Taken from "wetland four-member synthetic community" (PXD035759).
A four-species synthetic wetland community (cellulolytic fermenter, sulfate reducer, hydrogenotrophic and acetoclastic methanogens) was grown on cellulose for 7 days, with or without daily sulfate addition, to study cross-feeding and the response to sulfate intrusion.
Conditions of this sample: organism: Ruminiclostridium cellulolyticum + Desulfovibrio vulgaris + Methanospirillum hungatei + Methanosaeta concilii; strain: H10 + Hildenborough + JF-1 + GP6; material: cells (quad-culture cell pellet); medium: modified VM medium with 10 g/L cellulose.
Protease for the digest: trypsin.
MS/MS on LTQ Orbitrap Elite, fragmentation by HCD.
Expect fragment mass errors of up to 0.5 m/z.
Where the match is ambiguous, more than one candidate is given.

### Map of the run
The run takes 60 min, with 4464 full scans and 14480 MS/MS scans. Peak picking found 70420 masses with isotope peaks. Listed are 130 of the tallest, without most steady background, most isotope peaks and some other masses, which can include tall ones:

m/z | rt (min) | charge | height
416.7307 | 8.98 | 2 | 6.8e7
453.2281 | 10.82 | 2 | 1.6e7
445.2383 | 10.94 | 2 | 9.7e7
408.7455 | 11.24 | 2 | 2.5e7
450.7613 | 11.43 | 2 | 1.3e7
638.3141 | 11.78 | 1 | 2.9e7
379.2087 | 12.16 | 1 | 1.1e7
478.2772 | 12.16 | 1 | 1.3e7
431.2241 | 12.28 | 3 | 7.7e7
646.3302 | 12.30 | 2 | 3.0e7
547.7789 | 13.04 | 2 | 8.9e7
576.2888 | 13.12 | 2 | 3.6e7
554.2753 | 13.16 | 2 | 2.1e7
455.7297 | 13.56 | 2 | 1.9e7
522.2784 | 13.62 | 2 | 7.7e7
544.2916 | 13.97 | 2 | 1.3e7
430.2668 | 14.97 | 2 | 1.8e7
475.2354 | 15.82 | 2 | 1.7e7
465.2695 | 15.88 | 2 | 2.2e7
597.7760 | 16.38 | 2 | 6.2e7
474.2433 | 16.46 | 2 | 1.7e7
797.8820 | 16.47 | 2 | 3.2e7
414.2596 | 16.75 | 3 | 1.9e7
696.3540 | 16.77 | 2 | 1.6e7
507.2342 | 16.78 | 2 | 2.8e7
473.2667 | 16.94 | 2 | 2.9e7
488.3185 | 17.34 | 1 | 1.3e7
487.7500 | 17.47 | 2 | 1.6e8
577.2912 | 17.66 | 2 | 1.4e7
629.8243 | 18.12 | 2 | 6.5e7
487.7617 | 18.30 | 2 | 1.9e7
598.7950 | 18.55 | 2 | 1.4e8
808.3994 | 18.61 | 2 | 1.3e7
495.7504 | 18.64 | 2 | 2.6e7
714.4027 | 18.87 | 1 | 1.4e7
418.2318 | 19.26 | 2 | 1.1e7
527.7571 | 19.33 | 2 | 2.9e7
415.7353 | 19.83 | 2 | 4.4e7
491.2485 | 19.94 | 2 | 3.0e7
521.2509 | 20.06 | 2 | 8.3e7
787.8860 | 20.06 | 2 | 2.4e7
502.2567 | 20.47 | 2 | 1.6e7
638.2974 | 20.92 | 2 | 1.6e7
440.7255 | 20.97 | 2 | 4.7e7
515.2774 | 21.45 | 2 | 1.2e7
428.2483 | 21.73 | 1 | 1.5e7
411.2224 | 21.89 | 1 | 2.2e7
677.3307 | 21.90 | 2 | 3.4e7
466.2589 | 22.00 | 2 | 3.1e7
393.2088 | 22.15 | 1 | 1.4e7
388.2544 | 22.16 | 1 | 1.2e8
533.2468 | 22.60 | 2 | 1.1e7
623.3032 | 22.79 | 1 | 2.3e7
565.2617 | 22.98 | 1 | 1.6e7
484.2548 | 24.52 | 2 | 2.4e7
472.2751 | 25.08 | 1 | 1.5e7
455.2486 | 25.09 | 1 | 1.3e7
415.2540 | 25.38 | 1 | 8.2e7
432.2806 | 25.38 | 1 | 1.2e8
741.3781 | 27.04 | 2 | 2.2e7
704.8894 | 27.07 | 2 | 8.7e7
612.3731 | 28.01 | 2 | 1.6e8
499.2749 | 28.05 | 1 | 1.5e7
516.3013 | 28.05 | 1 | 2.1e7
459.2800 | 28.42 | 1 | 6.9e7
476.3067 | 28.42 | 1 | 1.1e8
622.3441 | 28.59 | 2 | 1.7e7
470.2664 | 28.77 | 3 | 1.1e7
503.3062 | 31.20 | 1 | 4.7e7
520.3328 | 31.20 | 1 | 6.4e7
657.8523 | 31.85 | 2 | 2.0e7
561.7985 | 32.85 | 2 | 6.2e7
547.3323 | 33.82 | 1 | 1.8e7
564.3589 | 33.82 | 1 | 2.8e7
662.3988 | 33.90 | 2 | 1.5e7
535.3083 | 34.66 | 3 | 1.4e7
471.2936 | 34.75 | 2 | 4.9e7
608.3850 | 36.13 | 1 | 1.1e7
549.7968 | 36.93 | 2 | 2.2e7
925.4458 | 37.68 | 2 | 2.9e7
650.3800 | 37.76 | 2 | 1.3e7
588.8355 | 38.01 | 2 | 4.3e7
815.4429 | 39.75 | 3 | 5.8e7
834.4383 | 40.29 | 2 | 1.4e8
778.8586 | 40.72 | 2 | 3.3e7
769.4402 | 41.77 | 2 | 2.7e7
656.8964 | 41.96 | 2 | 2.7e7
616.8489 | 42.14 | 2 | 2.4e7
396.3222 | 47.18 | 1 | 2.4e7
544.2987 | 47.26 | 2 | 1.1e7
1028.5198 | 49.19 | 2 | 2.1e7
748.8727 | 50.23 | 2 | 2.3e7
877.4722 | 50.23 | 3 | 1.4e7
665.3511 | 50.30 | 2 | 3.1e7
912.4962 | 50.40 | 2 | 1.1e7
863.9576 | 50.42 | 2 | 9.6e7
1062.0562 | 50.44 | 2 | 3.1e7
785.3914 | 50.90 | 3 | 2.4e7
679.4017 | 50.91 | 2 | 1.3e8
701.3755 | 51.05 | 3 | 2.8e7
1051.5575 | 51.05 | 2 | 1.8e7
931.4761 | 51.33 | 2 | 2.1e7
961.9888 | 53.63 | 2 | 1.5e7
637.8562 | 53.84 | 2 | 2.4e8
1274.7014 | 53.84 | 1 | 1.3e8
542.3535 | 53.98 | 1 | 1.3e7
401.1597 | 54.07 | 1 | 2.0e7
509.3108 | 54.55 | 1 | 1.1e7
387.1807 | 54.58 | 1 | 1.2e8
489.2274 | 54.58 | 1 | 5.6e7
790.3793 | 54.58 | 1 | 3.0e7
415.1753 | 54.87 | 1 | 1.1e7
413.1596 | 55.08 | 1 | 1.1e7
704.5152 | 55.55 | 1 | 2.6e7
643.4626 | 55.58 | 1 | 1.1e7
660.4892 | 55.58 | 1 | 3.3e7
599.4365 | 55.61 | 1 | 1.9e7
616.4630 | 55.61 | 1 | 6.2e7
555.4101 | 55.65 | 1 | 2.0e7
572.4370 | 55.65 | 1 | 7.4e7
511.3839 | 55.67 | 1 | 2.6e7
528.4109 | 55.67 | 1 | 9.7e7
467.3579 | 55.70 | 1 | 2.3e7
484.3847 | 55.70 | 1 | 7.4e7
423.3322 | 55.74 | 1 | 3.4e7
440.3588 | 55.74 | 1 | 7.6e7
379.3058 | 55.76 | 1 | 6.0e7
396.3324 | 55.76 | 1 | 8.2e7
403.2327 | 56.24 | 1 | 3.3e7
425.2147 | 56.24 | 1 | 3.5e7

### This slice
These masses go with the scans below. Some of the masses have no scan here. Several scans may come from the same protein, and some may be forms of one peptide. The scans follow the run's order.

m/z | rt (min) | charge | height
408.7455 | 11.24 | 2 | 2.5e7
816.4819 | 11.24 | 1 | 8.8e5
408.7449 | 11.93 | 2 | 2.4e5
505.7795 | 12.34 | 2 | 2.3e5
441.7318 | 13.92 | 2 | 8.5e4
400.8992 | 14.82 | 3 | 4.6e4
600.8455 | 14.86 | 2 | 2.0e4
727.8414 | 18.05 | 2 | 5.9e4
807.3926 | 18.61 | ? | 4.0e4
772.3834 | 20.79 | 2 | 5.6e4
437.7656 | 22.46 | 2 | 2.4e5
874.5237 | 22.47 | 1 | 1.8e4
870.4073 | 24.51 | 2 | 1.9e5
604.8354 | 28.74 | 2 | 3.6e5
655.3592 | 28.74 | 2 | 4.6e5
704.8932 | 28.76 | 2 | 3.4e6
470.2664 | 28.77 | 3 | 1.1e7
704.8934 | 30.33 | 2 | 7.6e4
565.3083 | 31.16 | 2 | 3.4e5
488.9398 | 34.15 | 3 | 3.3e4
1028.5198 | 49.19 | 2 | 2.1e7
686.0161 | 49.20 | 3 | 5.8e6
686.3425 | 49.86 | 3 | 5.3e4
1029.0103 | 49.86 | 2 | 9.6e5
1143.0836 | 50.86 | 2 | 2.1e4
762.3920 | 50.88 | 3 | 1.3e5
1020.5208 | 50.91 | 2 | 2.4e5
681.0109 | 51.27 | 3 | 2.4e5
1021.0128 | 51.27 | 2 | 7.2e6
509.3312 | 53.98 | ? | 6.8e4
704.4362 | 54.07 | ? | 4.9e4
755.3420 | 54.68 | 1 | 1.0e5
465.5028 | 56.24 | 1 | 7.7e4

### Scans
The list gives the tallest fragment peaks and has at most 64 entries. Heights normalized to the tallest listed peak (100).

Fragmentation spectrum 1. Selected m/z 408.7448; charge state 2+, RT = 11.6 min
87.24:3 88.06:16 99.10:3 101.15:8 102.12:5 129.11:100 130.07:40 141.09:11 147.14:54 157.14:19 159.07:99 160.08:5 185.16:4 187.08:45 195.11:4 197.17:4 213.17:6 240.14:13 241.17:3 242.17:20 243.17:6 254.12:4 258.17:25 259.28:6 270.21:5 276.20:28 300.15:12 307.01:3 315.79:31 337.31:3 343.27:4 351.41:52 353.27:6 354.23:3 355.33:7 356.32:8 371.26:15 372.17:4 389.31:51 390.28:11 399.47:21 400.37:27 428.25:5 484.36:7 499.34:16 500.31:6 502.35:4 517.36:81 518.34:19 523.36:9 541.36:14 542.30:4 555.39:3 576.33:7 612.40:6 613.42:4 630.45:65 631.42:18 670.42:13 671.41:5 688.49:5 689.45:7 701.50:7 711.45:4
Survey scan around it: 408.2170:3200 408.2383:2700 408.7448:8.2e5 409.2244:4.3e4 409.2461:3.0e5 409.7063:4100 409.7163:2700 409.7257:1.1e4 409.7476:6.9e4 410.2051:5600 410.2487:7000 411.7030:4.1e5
Annotated peaks:
- 88.06: a1
- 129.11: y1-H2O
- 147.14: y1
- 159.07: a2
- 187.08: b2
- 258.17: y2-H2O
- 276.20: y2
- 300.15: b3
- 315.79: y5²⁺
- 351.41: y6²⁺
- 371.26: y3-H2O
- 389.31: y3
- 390.28: y3 M+1
- 428.25: b4
- 499.34: y4-H2O
- 517.36: y4
- 518.34: y4 M+1
- 523.36: b5-H2O
- 541.36: b5
- 542.30: b5 M+1
- 612.40: y5-H2O
- 630.45: y5
- 631.42: y5 M+1
- 670.42: b6
- 671.41: b6 M+1
- 701.50: y6
Peptide matches:
* DAIKIEK | very high
Protein: SLH domain-containing protein (Ccel_3398, B8I1Q1)

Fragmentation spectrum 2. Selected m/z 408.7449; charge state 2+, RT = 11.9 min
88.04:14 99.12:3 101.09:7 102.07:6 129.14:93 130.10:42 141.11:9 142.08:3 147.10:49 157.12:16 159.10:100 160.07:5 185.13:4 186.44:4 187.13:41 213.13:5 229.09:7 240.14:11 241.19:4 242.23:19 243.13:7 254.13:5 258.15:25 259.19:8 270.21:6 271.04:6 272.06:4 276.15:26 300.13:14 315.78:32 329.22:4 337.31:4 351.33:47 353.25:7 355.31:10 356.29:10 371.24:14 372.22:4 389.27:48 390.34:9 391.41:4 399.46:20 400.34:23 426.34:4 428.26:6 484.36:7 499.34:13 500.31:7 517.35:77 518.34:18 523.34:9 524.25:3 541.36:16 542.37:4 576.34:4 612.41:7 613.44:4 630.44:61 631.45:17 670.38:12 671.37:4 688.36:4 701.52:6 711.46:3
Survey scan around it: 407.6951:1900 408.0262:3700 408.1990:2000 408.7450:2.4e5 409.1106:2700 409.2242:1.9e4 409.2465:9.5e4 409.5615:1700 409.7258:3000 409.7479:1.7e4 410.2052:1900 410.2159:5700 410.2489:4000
Same precursor as scan 1 and at about the same time. The peaks in common include scan 1's y1, y2, y3, y4, y5, y5²⁺, y6 and y6²⁺.
Annotated peaks:
- 88.04: a1
- 129.14: y1-H2O
- 147.10: y1
- 159.10: a2
- 187.13: b2
- 258.15: y2-H2O
- 276.15: y2
- 300.13: b3
- 315.78: y5²⁺
- 351.33: y6²⁺
- 371.24: y3-H2O
- 389.27: y3
- 390.34: y3 M+1
- 428.26: b4
- 499.34: y4-H2O
- 517.35: y4
- 518.34: y4 M+1
- 523.34: b5-H2O
- 541.36: b5
- 542.37: b5 M+1
- 612.41: y5-H2O
- 630.44: y5
- 631.45: y5 M+1
- 670.38: b6
- 671.37: b6 M+1
- 701.52: y6
Peptide matches:
* DAIKIEK | very high
Protein: SLH domain-containing protein (Ccel_3398, B8I1Q1)

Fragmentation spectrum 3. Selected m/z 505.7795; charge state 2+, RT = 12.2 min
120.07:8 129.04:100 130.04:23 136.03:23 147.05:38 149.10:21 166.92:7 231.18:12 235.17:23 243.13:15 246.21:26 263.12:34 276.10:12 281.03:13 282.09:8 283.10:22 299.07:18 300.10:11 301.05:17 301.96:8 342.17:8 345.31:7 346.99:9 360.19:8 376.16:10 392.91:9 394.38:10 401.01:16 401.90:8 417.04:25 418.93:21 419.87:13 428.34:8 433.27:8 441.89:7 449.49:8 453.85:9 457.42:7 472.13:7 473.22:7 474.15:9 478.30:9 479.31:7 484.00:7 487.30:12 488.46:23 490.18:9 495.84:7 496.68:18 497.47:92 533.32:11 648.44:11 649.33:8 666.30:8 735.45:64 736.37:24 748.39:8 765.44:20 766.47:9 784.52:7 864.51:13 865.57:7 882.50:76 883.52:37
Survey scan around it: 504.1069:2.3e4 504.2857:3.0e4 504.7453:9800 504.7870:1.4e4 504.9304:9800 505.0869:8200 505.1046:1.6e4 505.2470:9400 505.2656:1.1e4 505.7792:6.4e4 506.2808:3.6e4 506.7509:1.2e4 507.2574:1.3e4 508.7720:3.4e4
Annotated peaks:
- 120.07: imm F
- 147.05: y1
- 246.21: y2
- 276.10: b2
- 428.34: y4-H2O
- 441.89: y8²⁺
- 478.30: b4
- 496.68: parent-H2O²⁺
- 533.32: y5
- 648.44: y6
- 666.30: b6
- 735.45: y7
- 736.37: y7 M+1
- 748.39: b7-NH3
- 765.44: b7
- 766.47: b7 M+1
- 864.51: b8
- 882.50: y8
- 883.52: y8 M+1
Peptide matches:
* KFSDSTVVK | very high
Protein: SLH domain-containing protein (Ccel_3398, B8I1Q1)

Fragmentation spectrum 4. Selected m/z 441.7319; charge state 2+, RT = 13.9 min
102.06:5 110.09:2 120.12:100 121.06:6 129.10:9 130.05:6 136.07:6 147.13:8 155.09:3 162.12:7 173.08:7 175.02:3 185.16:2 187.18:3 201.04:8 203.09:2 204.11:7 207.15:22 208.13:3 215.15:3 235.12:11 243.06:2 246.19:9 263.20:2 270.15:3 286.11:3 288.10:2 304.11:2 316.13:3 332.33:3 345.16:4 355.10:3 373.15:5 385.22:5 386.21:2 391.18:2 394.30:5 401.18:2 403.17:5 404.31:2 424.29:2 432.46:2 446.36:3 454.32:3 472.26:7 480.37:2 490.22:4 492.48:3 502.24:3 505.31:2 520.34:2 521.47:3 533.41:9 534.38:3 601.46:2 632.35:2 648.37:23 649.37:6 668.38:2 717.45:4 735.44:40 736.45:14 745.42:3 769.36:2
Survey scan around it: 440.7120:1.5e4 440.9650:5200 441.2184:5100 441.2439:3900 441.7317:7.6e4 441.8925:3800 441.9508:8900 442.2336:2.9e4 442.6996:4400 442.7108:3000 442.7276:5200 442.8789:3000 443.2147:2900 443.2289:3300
Relative to scan 3, the neutral mass is about 128.10 Da lighter. The peaks in common include that scan's y1, y2, y5, y6 and y7.
Annotated peaks:
- 129.10: y1-H2O
- 147.13: y1
- 207.15: a2
- 235.12: b2
- 246.19: y2
- 446.36: y4
- 533.41: y5
- 534.38: y5 M+1
- 648.37: y6
- 649.37: y6 M+1
- 717.45: y7-H2O
- 735.44: y7
Peptide matches:
* FSDSTVVK | very high
Protein: SLH domain-containing protein (Ccel_3398, B8I1Q1)

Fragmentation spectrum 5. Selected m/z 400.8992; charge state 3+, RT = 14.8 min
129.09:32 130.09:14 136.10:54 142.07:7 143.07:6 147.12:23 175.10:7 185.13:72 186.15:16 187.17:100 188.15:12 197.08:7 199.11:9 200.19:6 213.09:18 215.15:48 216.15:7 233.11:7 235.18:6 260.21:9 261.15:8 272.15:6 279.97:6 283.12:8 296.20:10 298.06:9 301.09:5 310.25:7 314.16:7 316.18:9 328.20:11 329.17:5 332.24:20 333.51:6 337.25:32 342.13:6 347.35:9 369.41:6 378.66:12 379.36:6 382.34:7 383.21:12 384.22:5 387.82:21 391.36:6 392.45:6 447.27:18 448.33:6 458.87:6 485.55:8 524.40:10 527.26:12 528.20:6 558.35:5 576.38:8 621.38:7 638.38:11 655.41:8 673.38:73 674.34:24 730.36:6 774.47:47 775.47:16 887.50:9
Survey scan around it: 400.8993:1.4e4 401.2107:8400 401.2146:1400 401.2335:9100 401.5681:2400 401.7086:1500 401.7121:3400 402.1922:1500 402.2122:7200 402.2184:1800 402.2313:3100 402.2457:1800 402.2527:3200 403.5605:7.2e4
Annotated peaks:
- 129.09: y1-H2O
- 147.12: y1
- 185.13: a2
- 213.09: b2
- 296.20: b3-H2O
- 328.20: y6-H2O²⁺
- 332.24: y3
- 337.25: y6²⁺
- 387.82: y7²⁺
- 447.27: y4
- 448.33: y4 M+1
- 558.35: y5-H2O
- 576.38: y5
- 673.38: y6
- 674.34: y6 M+1
- 774.47: y7
- 775.47: y7 M+1
- 887.50: y8
Peptide matches:
* VITLTPEDGKK | very high
Protein: SLH domain-containing protein (Ccel_3398, B8I1Q1)

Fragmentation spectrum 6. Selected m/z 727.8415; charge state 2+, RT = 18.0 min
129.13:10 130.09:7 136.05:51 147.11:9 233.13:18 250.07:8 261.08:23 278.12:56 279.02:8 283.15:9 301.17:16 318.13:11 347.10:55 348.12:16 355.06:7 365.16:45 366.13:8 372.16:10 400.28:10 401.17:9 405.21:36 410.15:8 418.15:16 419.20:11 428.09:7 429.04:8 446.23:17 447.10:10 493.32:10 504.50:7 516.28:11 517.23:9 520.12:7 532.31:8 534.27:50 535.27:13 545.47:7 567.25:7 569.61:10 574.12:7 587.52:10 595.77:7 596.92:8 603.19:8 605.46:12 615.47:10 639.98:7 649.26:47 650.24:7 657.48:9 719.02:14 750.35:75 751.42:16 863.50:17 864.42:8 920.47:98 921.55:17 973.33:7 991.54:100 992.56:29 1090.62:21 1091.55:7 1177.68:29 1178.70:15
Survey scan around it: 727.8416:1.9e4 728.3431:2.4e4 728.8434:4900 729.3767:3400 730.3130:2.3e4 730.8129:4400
Annotated peaks:
- 129.13: y1-H2O
- 147.11: y1
- 250.07: a2
- 261.08: b2-NH3 or y2
- 278.12: b2
- 301.17: y3-NH3
- 318.13: y3
- 347.10: b3-H2O
- 365.16: b3
- 366.13: b3 M+1
- 405.21: y4
- 446.23: b4-H2O
- 516.28: y5-H2O
- 534.27: y5
- 535.27: b5
- 649.26: y6
- 650.24: y6 M+1
- 719.02: parent-H2O²⁺
- 750.35: y7
- 751.42: y7 M+1
- 863.50: y8
- 864.42: y8 M+1
- 920.47: y9
- 991.54: y10
- 992.56: y10 M+1
- 1090.62: y11
- 1091.55: y11 M+1
- 1177.68: y12
- 1178.70: y12 M+1
Peptide matches:
* YNSVAGITDESGNK | very high
Protein: SLH domain-containing protein (Ccel_3398, B8I1Q1)

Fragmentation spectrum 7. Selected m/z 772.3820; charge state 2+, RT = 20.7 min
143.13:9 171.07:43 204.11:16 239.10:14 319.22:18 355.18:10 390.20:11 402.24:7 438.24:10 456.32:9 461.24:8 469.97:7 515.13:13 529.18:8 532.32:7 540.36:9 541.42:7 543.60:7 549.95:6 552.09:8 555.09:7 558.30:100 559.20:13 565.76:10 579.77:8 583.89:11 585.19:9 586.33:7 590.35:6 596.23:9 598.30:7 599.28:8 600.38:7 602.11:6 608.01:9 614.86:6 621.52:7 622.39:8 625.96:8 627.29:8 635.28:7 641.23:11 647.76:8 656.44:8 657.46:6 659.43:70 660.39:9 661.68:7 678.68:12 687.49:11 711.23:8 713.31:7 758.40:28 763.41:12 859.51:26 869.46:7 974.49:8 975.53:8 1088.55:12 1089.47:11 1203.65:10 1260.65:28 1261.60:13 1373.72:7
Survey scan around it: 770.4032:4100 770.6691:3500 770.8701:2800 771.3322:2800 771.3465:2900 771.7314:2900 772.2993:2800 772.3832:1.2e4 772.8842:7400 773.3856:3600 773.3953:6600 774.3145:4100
Annotated peaks:
- 143.13: a2
- 171.07: b2
- 204.11: y2
- 319.22: y3
- 390.20: y4
- 438.24: b5-H2O
- 456.32: b5
- 461.24: y5
- 540.36: y6-H2O
- 558.30: y6
- 559.20: y6 M+1
- 659.43: y7
- 660.39: y7 M+1
- 687.49: y14²⁺
- 758.40: y8
- 763.41: parent-H2O²⁺
- 859.51: y9
- 974.49: y10
- 1088.55: y11
- 1203.65: y12
- 1260.65: y13
- 1261.60: y13 M+1
- 1373.72: y14
Peptide matches:
* VALGDNDTVTPAADGK | very high
Protein: SLH domain-containing protein (Ccel_3398, B8I1Q1)

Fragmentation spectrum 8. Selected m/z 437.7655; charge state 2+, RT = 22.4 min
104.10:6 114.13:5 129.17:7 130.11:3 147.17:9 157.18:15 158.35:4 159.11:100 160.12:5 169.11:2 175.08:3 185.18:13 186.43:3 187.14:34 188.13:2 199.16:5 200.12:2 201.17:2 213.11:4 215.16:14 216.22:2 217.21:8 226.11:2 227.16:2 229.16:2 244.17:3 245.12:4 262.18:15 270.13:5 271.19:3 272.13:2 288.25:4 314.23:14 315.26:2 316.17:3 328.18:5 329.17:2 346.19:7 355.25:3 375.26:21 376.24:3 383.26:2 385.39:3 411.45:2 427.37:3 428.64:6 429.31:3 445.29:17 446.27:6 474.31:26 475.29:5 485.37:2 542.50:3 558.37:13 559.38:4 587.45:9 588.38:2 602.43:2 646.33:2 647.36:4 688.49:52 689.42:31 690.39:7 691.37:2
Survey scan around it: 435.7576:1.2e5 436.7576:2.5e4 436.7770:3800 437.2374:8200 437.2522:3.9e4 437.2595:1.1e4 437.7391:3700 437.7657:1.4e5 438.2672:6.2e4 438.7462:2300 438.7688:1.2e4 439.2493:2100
Annotated peaks:
- 129.17: y1-H2O
- 147.17: y1
- 159.11: a2
- 169.11: b2-H2O
- 187.14: b2
- 244.17: y2-H2O
- 245.12: y2-NH3
- 262.18: y2
- 270.13: b3-H2O
- 288.25: b3
- 375.26: y3
- 376.24: y3 M+1
- 383.26: b4-H2O
- 474.31: y4
- 475.29: y4 M+1
- 587.45: y5
- 588.38: y5 M+1
- 688.49: y6
Peptide matches:
* SVTIVLDK | very high
Protein: SLH domain-containing protein (Ccel_3398, B8I1Q1)

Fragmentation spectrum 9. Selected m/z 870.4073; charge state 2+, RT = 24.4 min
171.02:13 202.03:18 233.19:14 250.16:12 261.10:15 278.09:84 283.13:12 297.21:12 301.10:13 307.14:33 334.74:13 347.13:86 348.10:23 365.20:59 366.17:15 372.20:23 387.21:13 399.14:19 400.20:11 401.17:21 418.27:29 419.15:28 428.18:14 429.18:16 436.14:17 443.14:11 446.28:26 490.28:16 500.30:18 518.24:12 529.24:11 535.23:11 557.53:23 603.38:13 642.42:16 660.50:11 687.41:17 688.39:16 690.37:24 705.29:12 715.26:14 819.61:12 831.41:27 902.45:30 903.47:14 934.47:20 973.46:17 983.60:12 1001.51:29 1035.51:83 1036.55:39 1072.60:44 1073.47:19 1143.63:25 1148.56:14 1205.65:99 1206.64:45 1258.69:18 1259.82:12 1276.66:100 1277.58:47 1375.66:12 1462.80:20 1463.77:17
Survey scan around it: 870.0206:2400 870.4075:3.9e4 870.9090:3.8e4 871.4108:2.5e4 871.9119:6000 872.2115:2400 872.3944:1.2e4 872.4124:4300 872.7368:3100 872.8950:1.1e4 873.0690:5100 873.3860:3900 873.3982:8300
Relative to scan 6, this peptide measures about 285.13 Da heavier. Recurring here: scan 6's b2, b3 and b5. Shifted by that mass: that scan's y3 to 603.38 (y6 here), y4 to 690.37 (y7 here), y6 to 934.47 (y9 here), y7 to 1035.51 (y10 here), y8 to 1148.56 (y11 here).
Annotated peaks:
- 250.16: a2
- 261.10: b2-NH3
- 278.09: b2
- 347.13: b3-H2O
- 365.20: b3
- 366.17: b3 M+1
- 446.28: b4-H2O
- 518.24: b5-NH3
- 535.23: b5
- 603.38: y6
- 687.41: b7-H2O
- 690.37: y7
- 705.29: b7
- 934.47: y9
- 1035.51: y10
- 1036.55: y10 M+1
- 1148.56: y11
- 1205.65: y12
- 1206.64: y12 M+1
- 1276.66: y13
- 1277.58: y13 M+1
- 1375.66: y14
- 1462.80: y15
- 1463.77: y15 M+1
Peptide matches:
* YNSVAGITDESGNKVAD | very high
Protein: SLH domain-containing protein (Ccel_3398, B8I1Q1)

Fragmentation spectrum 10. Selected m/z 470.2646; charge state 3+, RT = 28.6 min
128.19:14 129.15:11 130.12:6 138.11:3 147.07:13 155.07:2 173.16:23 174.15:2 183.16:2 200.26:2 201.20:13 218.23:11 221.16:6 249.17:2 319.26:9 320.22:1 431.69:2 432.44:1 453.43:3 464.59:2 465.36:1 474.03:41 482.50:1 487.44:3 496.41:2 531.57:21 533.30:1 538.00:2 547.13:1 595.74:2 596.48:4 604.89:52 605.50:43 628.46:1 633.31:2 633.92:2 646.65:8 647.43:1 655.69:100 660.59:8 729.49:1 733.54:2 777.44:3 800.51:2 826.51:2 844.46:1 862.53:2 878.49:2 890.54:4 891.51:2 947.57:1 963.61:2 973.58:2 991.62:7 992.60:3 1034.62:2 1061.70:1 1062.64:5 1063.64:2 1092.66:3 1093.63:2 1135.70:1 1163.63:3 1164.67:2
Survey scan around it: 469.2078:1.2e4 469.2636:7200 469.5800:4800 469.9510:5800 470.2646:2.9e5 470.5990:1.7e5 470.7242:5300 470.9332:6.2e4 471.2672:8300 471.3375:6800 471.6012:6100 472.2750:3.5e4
Annotated peaks:
- 147.07: y1
- 173.16: a2
- 200.26: y2-H2O
- 201.20: b2
- 218.23: y2
- 319.26: y3
- 474.03: y9²⁺
- 531.57: y10²⁺
- 604.89: y11²⁺
- 646.65: y12-H2O²⁺
- 655.69: y12²⁺
- 733.54: y7
- 1061.70: y10
Peptide matches:
* VTFDGRLSTITAK | very high
Protein: SLH domain-containing protein (Ccel_3398, B8I1Q1)

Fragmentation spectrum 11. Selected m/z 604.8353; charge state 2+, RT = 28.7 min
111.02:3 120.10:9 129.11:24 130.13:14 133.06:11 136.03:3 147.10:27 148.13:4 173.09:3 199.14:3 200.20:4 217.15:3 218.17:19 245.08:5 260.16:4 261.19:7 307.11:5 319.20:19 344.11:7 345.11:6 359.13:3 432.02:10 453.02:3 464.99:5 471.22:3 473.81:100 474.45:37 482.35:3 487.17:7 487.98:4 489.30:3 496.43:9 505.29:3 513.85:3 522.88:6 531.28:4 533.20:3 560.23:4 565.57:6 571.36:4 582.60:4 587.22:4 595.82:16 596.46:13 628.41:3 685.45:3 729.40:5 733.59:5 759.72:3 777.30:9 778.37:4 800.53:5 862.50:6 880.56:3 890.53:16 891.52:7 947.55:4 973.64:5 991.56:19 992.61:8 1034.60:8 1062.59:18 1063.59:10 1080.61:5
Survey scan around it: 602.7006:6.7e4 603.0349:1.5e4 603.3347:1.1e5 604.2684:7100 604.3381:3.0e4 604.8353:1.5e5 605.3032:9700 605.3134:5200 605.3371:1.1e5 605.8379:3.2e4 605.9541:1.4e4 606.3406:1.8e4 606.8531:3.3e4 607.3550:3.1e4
Relative to scan 10, this peptide measures about 200.12 Da lighter. The two peak together, so the shorter may have broken off the longer in the ion source. Recurring here: scan 10's y1, y2, y3, y7, y9²⁺ and y10²⁺.
Annotated peaks:
- 129.11: y1-H2O
- 147.10: y1
- 200.20: y2-H2O
- 218.17: y2
- 245.08: b2-H2O
- 319.20: y3
- 473.81: y9²⁺
- 496.43: b9²⁺
- 531.28: y10²⁺
- 571.36: b5-H2O
- 595.82: parent-H2O²⁺
- 733.59: y7
- 777.30: b7
- 778.37: b7 M+1
- 862.50: a8
- 890.53: b8
- 891.52: b8 M+1
- 991.56: b9
- 992.61: b9 M+1
- 1034.60: a10
- 1062.59: b10
- 1063.59: b10 M+1
Peptide matches:
* FDGRLSTITAK | very high
Protein: SLH domain-containing protein (Ccel_3398, B8I1Q1)

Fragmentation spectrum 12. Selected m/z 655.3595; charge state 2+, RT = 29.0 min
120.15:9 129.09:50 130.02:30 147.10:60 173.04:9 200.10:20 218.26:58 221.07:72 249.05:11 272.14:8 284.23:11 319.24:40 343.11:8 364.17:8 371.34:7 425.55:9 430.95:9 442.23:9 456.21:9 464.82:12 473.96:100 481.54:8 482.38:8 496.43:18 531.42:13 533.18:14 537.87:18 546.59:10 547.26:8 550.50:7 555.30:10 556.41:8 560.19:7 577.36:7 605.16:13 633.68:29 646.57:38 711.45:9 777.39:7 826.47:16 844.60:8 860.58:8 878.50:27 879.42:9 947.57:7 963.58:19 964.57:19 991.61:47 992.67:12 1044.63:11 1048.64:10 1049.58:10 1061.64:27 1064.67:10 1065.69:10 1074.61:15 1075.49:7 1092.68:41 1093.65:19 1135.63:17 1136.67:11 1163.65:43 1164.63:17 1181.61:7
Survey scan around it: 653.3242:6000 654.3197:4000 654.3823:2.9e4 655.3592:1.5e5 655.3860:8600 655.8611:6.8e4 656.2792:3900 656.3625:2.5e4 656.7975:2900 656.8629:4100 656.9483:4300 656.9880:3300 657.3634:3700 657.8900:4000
Compared with scan 10, the neutral mass is about 99.07 Da lighter. The two peak together, so the shorter may have broken off the longer in the ion source. The peaks in common include that scan's y1, y2, y3, y9²⁺, y10, y10²⁺ and y11²⁺.
Annotated peaks:
- 120.15: imm F
- 129.09: y1-H2O
- 147.10: y1
- 200.10: y2-H2O
- 218.26: y2
- 221.07: a2
- 249.05: b2
- 319.24: y3
- 364.17: b3
- 473.96: y9²⁺
- 496.43: b9²⁺
- 531.42: y10²⁺
- 560.19: b5-NH3
- 577.36: b5
- 605.16: y11²⁺
- 646.57: parent-H2O²⁺
- 777.39: b7
- 878.50: b8
- 879.42: b8 M+1
- 963.58: a9
- 991.61: b9
- 992.67: b9 M+1
- 1044.63: y10-NH3
- 1061.64: y10
- 1064.67: a10
- 1074.61: b10-H2O
- 1092.68: b10
- 1093.65: b10 M+1
- 1135.63: a11
- 1163.65: b11
- 1164.63: b11 M+1
Peptide matches:
* TFDGRLSTITAK | very high
Protein: SLH domain-containing protein (Ccel_3398, B8I1Q1)

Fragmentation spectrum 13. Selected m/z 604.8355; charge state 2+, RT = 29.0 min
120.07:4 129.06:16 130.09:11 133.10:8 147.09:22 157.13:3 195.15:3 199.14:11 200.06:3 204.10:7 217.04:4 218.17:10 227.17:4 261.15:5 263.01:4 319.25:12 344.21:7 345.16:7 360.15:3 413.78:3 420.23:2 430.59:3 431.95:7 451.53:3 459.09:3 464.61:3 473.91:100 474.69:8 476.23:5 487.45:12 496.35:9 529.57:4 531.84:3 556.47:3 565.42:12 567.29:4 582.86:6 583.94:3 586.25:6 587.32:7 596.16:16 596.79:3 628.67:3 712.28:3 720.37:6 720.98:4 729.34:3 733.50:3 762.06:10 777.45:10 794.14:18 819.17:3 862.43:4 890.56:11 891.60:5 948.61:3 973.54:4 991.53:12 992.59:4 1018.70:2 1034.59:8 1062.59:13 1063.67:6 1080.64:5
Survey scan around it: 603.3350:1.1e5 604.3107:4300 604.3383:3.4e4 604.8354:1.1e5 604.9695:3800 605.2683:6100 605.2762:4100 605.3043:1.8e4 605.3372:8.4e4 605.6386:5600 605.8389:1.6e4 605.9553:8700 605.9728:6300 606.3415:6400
The same precursor as scan 11 and at about the same time. The peaks in common include scan 11's b9, b9²⁺, b10, y1, y2, y3, y7 and y9²⁺.
Annotated peaks:
- 129.06: y1-H2O
- 147.09: y1
- 218.17: y2
- 263.01: b2
- 319.25: y3
- 473.91: y9²⁺
- 476.23: b4
- 487.45: b9-H2O²⁺
- 496.35: b9²⁺
- 596.16: parent-H2O²⁺
- 733.50: y7
- 777.45: b7
- 890.56: b8
- 891.60: b8 M+1
- 973.54: b9-H2O
- 991.53: b9
- 992.59: b9 M+1
- 1034.59: a10
- 1062.59: b10
- 1063.67: b10 M+1
Peptide matches:
* FDGRLSTITAK | very high
Protein: SLH domain-containing protein (Ccel_3398, B8I1Q1)

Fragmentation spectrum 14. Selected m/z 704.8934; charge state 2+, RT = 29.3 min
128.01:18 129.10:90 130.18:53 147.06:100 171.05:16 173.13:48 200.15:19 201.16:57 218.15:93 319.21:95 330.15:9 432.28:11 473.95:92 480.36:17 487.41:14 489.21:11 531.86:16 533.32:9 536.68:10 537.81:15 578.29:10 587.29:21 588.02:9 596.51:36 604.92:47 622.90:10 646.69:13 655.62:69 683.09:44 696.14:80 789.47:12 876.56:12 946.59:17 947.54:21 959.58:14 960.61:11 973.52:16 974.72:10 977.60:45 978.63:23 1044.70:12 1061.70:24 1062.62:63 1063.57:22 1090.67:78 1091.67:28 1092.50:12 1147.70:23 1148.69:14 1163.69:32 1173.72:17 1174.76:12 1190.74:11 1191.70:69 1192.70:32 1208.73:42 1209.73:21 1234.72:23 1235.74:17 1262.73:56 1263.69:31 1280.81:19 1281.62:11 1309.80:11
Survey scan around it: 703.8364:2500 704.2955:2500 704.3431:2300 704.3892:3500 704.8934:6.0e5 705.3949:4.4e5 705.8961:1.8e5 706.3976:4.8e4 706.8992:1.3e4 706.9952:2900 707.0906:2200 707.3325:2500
The same neutral mass as scan 10, at another charge. The peaks in common include that scan's b2, y1, y2, y3, y9²⁺, y10, y11²⁺ and y12²⁺.
Annotated peaks:
- 129.10: y1-H2O
- 147.06: y1
- 173.13: a2
- 200.15: y2-H2O
- 201.16: b2
- 218.15: y2
- 319.21: y3
- 330.15: b3-H2O
- 432.28: y4
- 473.95: y9²⁺
- 533.32: y5
- 596.51: b11²⁺
- 604.92: y11²⁺
- 655.62: y12²⁺
- 696.14: parent-H2O²⁺
- 789.47: b7
- 876.56: b8
- 946.59: y9
- 959.58: b9-H2O
- 960.61: b9-H2O M+1
- 977.60: b9
- 978.63: b9 M+1
- 1061.70: y10
- 1090.67: b10
- 1091.67: b10 M+1
- 1173.72: b11-H2O
- 1174.76: b11-H2O M+1
- 1190.74: y11-H2O
- 1191.70: b11
- 1192.70: b11 M+1
- 1208.73: y11
- 1209.73: y11 M+1
- 1234.72: a12
- 1262.73: b12
- 1263.69: b12 M+1
- 1309.80: y12
Peptide matches:
* VTFDGRLSTITAK | very high
Protein: SLH domain-containing protein (Ccel_3398, B8I1Q1)

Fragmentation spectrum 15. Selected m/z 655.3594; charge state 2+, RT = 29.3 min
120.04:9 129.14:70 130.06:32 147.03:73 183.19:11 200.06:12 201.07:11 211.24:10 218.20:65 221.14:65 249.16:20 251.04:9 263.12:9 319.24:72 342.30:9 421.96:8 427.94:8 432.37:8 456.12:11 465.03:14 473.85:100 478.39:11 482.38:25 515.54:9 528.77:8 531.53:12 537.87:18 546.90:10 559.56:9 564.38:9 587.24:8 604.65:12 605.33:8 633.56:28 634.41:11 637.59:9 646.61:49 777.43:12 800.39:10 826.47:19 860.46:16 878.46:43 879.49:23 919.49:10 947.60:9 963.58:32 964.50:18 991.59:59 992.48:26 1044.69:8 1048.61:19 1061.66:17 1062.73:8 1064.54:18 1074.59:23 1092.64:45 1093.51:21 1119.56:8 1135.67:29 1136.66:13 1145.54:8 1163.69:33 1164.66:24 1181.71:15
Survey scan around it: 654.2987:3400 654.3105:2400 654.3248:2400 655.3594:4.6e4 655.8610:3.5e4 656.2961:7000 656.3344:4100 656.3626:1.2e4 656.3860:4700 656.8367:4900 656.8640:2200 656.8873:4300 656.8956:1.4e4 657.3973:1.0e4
The same precursor as scan 12 and at about the same time. Shared peaks include scan 12's b10, b11, y1, y2, y3, y9²⁺, y10 and y10²⁺.
Annotated peaks:
- 120.04: imm F
- 129.14: y1-H2O
- 147.03: y1
- 218.20: y2
- 221.14: a2
- 249.16: b2
- 319.24: y3
- 432.37: y4
- 473.85: y9²⁺
- 531.53: y10²⁺
- 546.90: b10²⁺
- 646.61: parent-H2O²⁺
- 777.43: b7
- 860.46: b8-H2O
- 878.46: b8
- 879.49: b8 M+1
- 991.59: b9
- 992.48: b9 M+1
- 1061.66: y10
- 1062.73: y10 M+1
- 1074.59: b10-H2O
- 1092.64: b10
- 1093.51: b10 M+1
- 1135.67: a11
- 1145.54: b11-H2O
- 1163.69: b11
- 1164.66: b11 M+1
Peptide matches:
* TFDGRLSTITAK | very high
Protein: SLH domain-containing protein (Ccel_3398, B8I1Q1)

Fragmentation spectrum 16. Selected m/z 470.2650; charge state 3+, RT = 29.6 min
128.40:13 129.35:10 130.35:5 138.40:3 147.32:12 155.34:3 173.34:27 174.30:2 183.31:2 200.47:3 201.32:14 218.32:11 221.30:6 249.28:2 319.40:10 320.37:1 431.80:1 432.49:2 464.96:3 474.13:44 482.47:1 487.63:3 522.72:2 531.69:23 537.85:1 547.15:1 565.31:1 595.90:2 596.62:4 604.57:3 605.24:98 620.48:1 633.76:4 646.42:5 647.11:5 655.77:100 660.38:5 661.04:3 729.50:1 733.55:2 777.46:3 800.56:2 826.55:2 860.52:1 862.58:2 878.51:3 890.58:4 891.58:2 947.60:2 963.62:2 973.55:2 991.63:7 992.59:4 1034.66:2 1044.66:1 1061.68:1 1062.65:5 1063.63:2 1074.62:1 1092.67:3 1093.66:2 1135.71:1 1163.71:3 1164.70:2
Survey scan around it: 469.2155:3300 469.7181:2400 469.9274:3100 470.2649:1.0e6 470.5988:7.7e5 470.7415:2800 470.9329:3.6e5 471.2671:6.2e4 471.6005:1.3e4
Same neutral mass as scan 14, in a different charge state and at about the same time. The peaks in common include scan 14's b2, y1, y2, y3, y4, y9²⁺, y11²⁺ and y12²⁺.
Annotated peaks:
- 147.32: y1
- 173.34: a2
- 201.32: b2
- 218.32: y2
- 319.40: y3
- 432.49: y4
- 474.13: y9²⁺
- 531.69: y10²⁺
- 605.24: y11²⁺
- 620.48: y6
- 655.77: y12²⁺
Peptide matches:
* VTFDGRLSTITAK | very high
Protein: SLH domain-containing protein (Ccel_3398, B8I1Q1)

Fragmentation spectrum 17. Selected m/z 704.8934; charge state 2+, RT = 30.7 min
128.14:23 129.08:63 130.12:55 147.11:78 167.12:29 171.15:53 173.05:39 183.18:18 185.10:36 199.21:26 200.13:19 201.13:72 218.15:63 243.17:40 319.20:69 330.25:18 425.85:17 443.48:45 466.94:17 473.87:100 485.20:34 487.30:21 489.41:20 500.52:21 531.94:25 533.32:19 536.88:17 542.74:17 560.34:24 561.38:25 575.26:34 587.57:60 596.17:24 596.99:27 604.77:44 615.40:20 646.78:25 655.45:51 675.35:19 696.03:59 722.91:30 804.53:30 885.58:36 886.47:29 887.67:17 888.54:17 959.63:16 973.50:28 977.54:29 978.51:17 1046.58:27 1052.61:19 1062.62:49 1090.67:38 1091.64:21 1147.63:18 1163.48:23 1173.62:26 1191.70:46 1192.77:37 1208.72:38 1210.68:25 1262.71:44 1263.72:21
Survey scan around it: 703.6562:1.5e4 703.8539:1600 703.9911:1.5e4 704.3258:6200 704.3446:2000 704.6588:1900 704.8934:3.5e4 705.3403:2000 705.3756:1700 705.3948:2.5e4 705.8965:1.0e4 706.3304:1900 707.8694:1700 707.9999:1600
The same precursor as scan 14. The peaks in common include scan 14's y1, y2, y3, y5, y9²⁺, y11, y11²⁺ and y12²⁺.
Annotated peaks:
- 129.08: y1-H2O
- 147.11: y1
- 173.05: a2
- 183.18: b2-H2O
- 201.13: b2
- 218.15: y2
- 319.20: y3
- 330.25: b3-H2O
- 473.87: y9²⁺
- 489.41: b9²⁺
- 533.32: y5
- 604.77: y11²⁺
- 655.45: y12²⁺
- 696.03: parent-H2O²⁺
- 977.54: b9
- 978.51: b9 M+1
- 1090.67: b10
- 1091.64: b10 M+1
- 1173.62: b11-H2O
- 1191.70: b11
- 1192.77: b11 M+1
- 1208.72: y11
- 1262.71: b12
- 1263.72: b12 M+1
Peptide matches:
* VTFDGRLSTITAK | very high
Protein: SLH domain-containing protein (Ccel_3398, B8I1Q1)

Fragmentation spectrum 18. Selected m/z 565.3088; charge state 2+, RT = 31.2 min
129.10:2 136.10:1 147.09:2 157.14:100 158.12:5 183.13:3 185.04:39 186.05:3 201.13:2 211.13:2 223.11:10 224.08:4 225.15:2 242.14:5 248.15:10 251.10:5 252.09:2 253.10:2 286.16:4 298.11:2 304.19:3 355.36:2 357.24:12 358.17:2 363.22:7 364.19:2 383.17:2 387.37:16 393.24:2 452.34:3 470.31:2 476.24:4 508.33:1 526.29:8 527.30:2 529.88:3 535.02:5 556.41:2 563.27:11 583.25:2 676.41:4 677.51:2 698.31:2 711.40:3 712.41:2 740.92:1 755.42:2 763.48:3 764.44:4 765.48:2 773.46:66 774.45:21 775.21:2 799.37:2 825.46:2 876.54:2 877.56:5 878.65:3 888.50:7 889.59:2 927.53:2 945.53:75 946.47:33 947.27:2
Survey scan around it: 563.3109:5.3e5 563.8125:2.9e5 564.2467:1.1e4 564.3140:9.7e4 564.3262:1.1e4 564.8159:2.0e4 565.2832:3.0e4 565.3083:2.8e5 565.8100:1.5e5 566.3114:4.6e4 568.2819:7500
Annotated peaks:
- 147.09: y1
- 157.14: a2
- 185.04: b2
- 242.14: b3
- 248.15: y2
- 357.24: b4
- 358.17: b4 M+1
- 363.22: y3
- 364.19: y3 M+1
- 387.37: y7²⁺
- 476.24: y4
- 529.88: y10²⁺
- 556.41: parent-H2O²⁺
- 563.27: y5
- 676.41: y6
- 677.51: y6 M+1
- 755.42: y7-H2O
- 773.46: y7
- 774.45: y7 M+1
- 888.50: y8
- 889.59: y8 M+1
- 927.53: y9-H2O
- 945.53: y9
- 946.47: y9 M+1
Peptide matches:
* AIGDPLSIDTK | very high
Protein: SLH domain-containing protein (Ccel_3398, B8I1Q1)

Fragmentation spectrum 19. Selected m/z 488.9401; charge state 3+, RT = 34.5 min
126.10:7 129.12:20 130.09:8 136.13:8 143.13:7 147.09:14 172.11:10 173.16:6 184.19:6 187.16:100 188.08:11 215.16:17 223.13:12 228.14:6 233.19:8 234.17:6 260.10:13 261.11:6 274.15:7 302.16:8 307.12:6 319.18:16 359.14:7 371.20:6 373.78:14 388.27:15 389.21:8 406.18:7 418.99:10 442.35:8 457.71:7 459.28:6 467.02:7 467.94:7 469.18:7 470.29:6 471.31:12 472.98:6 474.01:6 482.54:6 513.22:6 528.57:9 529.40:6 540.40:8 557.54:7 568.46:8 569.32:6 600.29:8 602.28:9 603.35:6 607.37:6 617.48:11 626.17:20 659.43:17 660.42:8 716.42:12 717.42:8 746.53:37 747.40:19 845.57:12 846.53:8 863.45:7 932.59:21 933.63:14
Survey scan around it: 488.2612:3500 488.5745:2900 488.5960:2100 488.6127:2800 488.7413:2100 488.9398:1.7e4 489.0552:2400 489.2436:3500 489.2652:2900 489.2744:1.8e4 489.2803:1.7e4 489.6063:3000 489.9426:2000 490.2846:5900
Annotated peaks:
- 129.12: y1-H2O
- 147.09: y1
- 187.16: a2
- 215.16: b2
- 260.10: y2
- 373.78: y7²⁺
- 388.27: y3
- 467.02: y9²⁺
- 540.40: y10²⁺
- 602.28: b6-H2O or y5
- 626.17: y12²⁺
- 659.43: y6
- 660.42: y6 M+1
- 746.53: y7
- 747.40: y7 M+1
- 845.57: y8
- 846.53: y8 M+1
- 863.45: b9
- 932.59: y9
- 933.63: y9 M+1
Peptide matches:
* TLNGFSVSGDVKIK | very high
Protein: SLH domain-containing protein (Ccel_3398, B8I1Q1)

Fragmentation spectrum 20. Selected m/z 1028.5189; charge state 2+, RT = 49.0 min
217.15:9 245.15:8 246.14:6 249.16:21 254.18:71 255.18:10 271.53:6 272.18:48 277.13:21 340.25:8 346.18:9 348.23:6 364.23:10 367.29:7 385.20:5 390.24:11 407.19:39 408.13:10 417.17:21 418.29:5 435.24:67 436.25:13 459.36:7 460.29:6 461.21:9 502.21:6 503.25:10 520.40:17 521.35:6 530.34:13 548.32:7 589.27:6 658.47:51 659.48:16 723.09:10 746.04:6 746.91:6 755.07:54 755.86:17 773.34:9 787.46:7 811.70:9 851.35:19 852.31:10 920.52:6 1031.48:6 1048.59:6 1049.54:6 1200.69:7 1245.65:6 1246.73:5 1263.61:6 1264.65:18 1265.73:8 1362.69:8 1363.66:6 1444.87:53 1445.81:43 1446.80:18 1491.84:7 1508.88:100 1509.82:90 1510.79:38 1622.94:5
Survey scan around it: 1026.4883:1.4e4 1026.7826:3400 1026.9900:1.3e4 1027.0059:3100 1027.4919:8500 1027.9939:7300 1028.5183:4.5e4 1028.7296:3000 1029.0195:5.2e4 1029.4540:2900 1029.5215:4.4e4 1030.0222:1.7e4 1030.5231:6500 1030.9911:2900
Annotated peaks:
- 254.18: b3-H2O
- 272.18: b3
- 407.19: a4
- 417.17: b4-H2O
- 418.29: b4-H2O M+1
- 435.24: b4
- 436.25: b4 M+1
- 520.40: a5
- 530.34: b5-H2O
- 548.32: b5
- 589.27: y10²⁺
- 658.47: y6
- 659.48: y6 M+1
- 746.04: y13-H2O²⁺
- 755.07: y13²⁺
- 773.34: y7
- 811.70: y14²⁺
- 851.35: a8
- 920.52: y8
- 1031.48: y9-NH3
- 1048.59: y9
- 1264.65: y11
- 1491.84: y13-NH3
- 1508.88: y13
- 1509.82: y13 M+1
Peptide matches:
* ASIYIPFSEQM(ox)DPTTLVK | very high
Protein: SLH domain-containing protein (Ccel_3398, B8I1Q1)

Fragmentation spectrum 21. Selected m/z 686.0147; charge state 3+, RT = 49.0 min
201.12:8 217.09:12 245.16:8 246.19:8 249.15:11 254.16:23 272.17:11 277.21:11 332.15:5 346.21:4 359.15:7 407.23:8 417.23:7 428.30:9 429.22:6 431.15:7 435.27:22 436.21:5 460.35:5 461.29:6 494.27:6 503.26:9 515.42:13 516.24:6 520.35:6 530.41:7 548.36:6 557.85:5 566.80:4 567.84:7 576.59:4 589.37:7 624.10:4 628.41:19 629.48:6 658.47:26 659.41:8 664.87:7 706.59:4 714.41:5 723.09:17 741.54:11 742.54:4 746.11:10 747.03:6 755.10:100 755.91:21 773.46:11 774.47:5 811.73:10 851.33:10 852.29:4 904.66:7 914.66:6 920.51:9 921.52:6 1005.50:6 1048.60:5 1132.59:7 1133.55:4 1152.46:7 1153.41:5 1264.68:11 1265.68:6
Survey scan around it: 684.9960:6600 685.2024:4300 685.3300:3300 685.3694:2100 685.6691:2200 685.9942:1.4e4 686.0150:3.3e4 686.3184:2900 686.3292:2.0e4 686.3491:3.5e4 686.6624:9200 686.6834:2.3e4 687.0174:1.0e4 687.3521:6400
Same neutral mass as scan 20, in a different charge state and at about the same time. Shared peaks include scan 20's y6, y7, y8, y9, y10²⁺, y11, y13²⁺ and y14²⁺.
Annotated peaks:
- 246.19: y2
- 254.16: b3-H2O
- 272.17: b3
- 407.23: a4
- 417.23: b4-H2O
- 435.27: b4
- 436.21: b4 M+1
- 460.35: y4
- 520.35: a5
- 530.41: b5-H2O
- 548.36: b5
- 589.37: y10²⁺
- 628.41: b6-NH3
- 629.48: b6-NH3 M+1
- 658.47: y6
- 659.41: y6 M+1
- 706.59: y12²⁺
- 746.11: y13-H2O²⁺
- 755.10: y13²⁺
- 773.46: y7
- 811.73: y14²⁺
- 920.51: y8
- 921.52: y8 M+1
- 1048.60: y9
- 1264.68: y11
Peptide matches:
* ASIYIPFSEQM(ox)DPTTLVK | very high
Protein: SLH domain-containing protein (Ccel_3398, B8I1Q1)

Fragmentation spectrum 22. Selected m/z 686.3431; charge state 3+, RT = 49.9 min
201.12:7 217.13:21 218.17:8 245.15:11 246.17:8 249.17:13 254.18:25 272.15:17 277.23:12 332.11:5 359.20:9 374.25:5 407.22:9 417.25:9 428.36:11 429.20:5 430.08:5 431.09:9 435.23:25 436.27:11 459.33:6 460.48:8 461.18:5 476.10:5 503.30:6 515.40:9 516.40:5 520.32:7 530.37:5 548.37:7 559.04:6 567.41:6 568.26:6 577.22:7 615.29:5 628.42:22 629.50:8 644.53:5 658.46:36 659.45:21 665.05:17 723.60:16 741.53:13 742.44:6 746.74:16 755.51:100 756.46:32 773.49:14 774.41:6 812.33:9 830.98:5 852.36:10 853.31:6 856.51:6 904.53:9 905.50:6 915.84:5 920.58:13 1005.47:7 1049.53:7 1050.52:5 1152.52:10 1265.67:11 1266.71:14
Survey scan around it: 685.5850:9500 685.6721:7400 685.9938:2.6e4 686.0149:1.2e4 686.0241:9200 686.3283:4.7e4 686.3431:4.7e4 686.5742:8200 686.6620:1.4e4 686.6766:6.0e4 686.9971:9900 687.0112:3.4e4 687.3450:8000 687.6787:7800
Against scan 20, this peptide measures about 0.98 Da heavier. Shared peaks include that scan's b3, b4, b5, y6, y7, y8 and y13²⁺.
Annotated peaks:
- 254.18: b3-H2O
- 272.15: b3
- 359.20: y3
- 417.25: b4-H2O
- 435.23: b4
- 460.48: y4
- 520.32: a5
- 530.37: b5-H2O
- 548.37: b5
- 658.46: y6
- 755.51: y13²⁺
- 773.49: y7
- 812.33: y14²⁺
- 920.58: y8
- 1049.53: y9
- 1050.52: y9 M+1
- 1265.67: y11
Peptide matches:
* ASIYIPFSEQ(deam)M(ox)DPTTLVK | very high
Protein: SLH domain-containing protein (Ccel_3398, B8I1Q1)

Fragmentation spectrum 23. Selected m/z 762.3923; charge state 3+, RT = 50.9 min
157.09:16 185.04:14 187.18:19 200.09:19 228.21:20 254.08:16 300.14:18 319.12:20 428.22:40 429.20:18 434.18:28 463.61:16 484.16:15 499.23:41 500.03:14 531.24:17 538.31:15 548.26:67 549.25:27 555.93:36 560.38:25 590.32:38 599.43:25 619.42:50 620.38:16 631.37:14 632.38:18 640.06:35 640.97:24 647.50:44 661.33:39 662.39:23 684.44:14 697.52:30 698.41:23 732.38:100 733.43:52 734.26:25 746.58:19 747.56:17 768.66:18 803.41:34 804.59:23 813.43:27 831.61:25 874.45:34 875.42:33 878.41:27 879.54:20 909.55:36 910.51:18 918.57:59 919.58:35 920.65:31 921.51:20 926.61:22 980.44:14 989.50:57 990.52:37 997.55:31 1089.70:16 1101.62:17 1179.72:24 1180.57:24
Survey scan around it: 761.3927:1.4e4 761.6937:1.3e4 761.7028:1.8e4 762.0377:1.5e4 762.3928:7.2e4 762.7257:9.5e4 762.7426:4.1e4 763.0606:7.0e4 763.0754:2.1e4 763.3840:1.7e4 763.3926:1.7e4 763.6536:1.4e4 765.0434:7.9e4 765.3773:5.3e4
Annotated peaks:
- 157.09: a2
- 185.04: b2
- 319.12: y3
- 428.22: b4
- 434.18: y4
- 499.23: b5
- 500.03: b5 M+1
- 531.24: y5-NH3
- 538.31: b6-H2O
- 548.26: y5
- 549.25: y5 M+1
- 555.93: b11²⁺
- 590.32: b12-H2O²⁺
- 599.43: b12²⁺
- 640.06: b13-H2O²⁺
- 661.33: y6
- 684.44: b14²⁺
- 732.38: y7
- 733.43: y7 M+1
- 768.66: b16-H2O²⁺
- 813.43: b8 or y8-H2O
- 918.57: y9
- 919.58: y9 M+1
- 926.61: b19²⁺ or b9
- 980.44: b10-NH3
- 989.50: y10
- 990.52: y10 M+1
- 997.55: b10
- 1180.57: b12-NH3
Peptide matches:
* LANEAGEQIALSVASVALNDDGK | very high
Protein: SLH domain-containing protein (Ccel_3398, B8I1Q1)

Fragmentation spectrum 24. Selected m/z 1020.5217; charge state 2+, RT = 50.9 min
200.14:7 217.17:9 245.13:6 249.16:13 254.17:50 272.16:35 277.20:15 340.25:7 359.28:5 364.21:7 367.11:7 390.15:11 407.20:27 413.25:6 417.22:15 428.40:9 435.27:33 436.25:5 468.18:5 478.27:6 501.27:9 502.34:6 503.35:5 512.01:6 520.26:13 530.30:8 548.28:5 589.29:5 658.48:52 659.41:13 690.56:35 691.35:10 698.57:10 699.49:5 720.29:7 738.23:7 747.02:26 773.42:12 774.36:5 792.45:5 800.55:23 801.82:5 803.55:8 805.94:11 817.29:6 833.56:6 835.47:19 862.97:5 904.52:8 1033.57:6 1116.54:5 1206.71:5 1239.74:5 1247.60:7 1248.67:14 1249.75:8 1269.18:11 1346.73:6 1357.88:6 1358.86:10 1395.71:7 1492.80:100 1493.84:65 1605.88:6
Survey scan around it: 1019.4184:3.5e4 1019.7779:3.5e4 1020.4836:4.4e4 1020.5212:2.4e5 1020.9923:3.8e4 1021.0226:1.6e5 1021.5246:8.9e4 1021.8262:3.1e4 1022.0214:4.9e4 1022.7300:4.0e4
Relative to scan 21, the neutral mass is about 15.99 Da lighter. Shared peaks include scan 21's b3, b4, b5, y6 and y7. Shifted by that mass, divided by the ion's charge: that scan's y8 to 904.52, y11 to 1248.67, y12²⁺ to 698.57, y13²⁺ to 747.02, y14²⁺ to 803.55.
Annotated peaks:
- 254.17: b3-H2O
- 272.16: b3
- 359.28: y3
- 407.20: a4
- 417.22: b4-H2O
- 435.27: b4
- 436.25: b4 M+1
- 520.26: a5
- 530.30: b5-H2O
- 548.28: b5
- 658.48: y6
- 659.41: y6 M+1
- 698.57: y12²⁺
- 747.02: y13²⁺
- 773.42: y7
- 774.36: y7 M+1
- 792.45: b7
- 803.55: y14²⁺
- 904.52: y8
- 1239.74: a11
- 1248.67: y11
- 1395.71: y12
- 1492.80: y13
- 1493.84: y13 M+1
- 1605.88: y14
Peptide matches:
* ASIYIPFSEQMDPTTLVK | very high
Protein: SLH domain-containing protein (Ccel_3398, B8I1Q1)

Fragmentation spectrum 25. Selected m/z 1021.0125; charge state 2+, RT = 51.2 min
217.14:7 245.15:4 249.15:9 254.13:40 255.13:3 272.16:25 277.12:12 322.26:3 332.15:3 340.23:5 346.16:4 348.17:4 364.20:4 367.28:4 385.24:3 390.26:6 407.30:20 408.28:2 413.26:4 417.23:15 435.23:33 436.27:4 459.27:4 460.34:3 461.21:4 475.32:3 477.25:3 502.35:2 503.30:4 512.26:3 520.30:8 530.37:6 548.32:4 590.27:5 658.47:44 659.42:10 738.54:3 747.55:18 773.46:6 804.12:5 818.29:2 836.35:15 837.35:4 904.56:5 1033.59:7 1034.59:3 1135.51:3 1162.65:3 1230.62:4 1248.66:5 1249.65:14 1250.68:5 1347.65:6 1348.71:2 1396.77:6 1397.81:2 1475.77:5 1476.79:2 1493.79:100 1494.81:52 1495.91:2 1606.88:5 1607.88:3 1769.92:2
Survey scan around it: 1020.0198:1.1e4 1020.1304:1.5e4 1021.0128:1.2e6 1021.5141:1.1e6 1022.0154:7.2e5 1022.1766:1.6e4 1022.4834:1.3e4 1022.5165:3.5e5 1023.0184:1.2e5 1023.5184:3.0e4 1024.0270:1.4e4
Compared with scan 24, the neutral mass is about 0.98 Da heavier. Shared peaks include scan 24's b3, b4, b5, y6, y7 and y8.
Annotated peaks:
- 254.13: b3-H2O
- 272.16: b3
- 407.30: a4
- 417.23: b4-H2O
- 435.23: b4
- 436.27: b4 M+1
- 460.34: y4
- 520.30: a5
- 530.37: b5-H2O
- 548.32: b5
- 658.47: y6
- 659.42: y6 M+1
- 747.55: y13²⁺
- 773.46: y7
- 804.12: y14²⁺
- 904.56: y8
- 1033.59: y9
- 1034.59: y9 M+1
- 1162.65: y10
- 1249.65: y11
- 1396.77: y12
- 1397.81: y12 M+1
- 1475.77: y13-H2O
- 1493.79: y13
- 1494.81: y13 M+1
- 1606.88: y14
- 1607.88: y14 M+1
- 1769.92: y15
Peptide matches:
* ASIYIPFSEQ(deam)MDPTTLVK | very high
Protein: SLH domain-containing protein (Ccel_3398, B8I1Q1)

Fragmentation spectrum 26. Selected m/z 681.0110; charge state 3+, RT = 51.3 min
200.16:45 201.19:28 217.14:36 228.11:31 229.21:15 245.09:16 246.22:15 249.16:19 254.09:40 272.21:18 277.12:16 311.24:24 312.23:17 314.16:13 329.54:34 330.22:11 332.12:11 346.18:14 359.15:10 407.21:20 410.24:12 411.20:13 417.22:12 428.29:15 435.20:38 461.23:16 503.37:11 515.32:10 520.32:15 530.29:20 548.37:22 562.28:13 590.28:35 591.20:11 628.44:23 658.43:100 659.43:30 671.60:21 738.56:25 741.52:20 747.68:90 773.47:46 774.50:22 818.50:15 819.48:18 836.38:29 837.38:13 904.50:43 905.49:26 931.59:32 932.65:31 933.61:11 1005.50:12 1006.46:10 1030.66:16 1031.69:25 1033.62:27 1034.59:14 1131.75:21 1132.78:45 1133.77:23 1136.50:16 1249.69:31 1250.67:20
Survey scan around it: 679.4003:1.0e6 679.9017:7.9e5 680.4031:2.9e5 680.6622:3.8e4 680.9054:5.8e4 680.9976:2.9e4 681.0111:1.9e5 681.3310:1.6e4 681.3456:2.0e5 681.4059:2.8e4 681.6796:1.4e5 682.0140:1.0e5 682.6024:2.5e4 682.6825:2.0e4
The same neutral mass as scan 25, in a different charge state and at about the same time. The peaks in common include that scan's b4, b5, y6, y7, y8, y9, y11 and y13²⁺.
Annotated peaks:
- 228.11: y2-H2O
- 246.22: y2
- 254.09: b3-H2O
- 272.21: b3
- 359.15: y3
- 407.21: a4
- 417.22: b4-H2O
- 435.20: b4
- 520.32: a5
- 530.29: b5-H2O
- 548.37: b5
- 658.43: y6
- 659.43: y6 M+1
- 738.56: y13-H2O²⁺
- 747.68: y13²⁺
- 773.47: y7
- 774.50: y7 M+1
- 904.50: y8
- 905.49: y8 M+1
- 1033.62: y9
- 1034.59: y9 M+1
- 1249.69: y11
- 1250.67: y11 M+1
Peptide matches:
* ASIYIPFSEQ(deam)MDPTTLVK | high
Protein: SLH domain-containing protein (Ccel_3398, B8I1Q1)

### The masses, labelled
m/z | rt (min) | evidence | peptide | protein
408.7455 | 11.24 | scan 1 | DAIKIEK | SLH domain-containing protein (B8I1Q1)
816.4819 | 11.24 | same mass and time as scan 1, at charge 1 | DAIKIEK | SLH domain-containing protein (B8I1Q1)
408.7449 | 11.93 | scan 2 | DAIKIEK | SLH domain-containing protein (B8I1Q1)
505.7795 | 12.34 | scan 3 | KFSDSTVVK | SLH domain-containing protein (B8I1Q1)
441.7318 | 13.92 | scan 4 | FSDSTVVK | SLH domain-containing protein (B8I1Q1)
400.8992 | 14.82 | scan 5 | VITLTPEDGKK | SLH domain-containing protein (B8I1Q1)
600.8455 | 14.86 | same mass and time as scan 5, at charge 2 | VITLTPEDGKK | SLH domain-containing protein (B8I1Q1)
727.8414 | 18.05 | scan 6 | YNSVAGITDESGNK | SLH domain-containing protein (B8I1Q1)
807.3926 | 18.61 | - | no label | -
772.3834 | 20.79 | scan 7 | VALGDNDTVTPAADGK | SLH domain-containing protein (B8I1Q1)
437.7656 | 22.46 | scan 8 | SVTIVLDK | SLH domain-containing protein (B8I1Q1)
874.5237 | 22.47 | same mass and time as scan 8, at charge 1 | SVTIVLDK | SLH domain-containing protein (B8I1Q1)
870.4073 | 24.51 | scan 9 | YNSVAGITDESGNKVAD | SLH domain-containing protein (B8I1Q1)
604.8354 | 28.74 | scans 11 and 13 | FDGRLSTITAK | SLH domain-containing protein (B8I1Q1)
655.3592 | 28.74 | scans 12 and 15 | TFDGRLSTITAK | SLH domain-containing protein (B8I1Q1)
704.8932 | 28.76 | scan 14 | VTFDGRLSTITAK | SLH domain-containing protein (B8I1Q1)
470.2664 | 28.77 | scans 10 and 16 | VTFDGRLSTITAK | SLH domain-containing protein (B8I1Q1)
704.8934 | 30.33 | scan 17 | VTFDGRLSTITAK | SLH domain-containing protein (B8I1Q1)
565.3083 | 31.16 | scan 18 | AIGDPLSIDTK | SLH domain-containing protein (B8I1Q1)
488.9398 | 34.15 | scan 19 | TLNGFSVSGDVKIK | SLH domain-containing protein (B8I1Q1)
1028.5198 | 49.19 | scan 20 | ASIYIPFSEQM(ox)DPTTLVK | SLH domain-containing protein (B8I1Q1)
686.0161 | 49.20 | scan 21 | ASIYIPFSEQM(ox)DPTTLVK | SLH domain-containing protein (B8I1Q1)
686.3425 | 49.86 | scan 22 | ASIYIPFSEQ(deam)M(ox)DPTTLVK | SLH domain-containing protein (B8I1Q1)
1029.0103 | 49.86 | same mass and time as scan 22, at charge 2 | ASIYIPFSEQ(deam)M(ox)DPTTLVK | SLH domain-containing protein (B8I1Q1)
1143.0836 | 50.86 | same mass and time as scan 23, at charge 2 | LANEAGEQIALSVASVALNDDGK | SLH domain-containing protein (B8I1Q1)
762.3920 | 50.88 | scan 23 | LANEAGEQIALSVASVALNDDGK | SLH domain-containing protein (B8I1Q1)
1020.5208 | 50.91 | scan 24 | ASIYIPFSEQMDPTTLVK | SLH domain-containing protein (B8I1Q1)
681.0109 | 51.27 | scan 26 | ASIYIPFSEQ(deam)MDPTTLVK | SLH domain-containing protein (B8I1Q1)
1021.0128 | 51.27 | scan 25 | ASIYIPFSEQ(deam)MDPTTLVK | SLH domain-containing protein (B8I1Q1)
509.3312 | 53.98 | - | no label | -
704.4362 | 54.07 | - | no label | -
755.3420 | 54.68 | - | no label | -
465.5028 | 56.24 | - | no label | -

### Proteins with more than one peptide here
- Scans 1, 2, 3, 4, 5, 6, 7, 8, 9, 10, 11, 12, 13, 14, 15, 16, 17, 18, 19, 20, 21, 22, 23, 24, 25 and 26: 15 peptides of SLH domain-containing protein (Ccel_3398, B8I1Q1). These scans cover residues 672-689, 695-705, 707-730, 767-773, 784-796, 800-822, 911-924 and 932-967 of its 974 residues.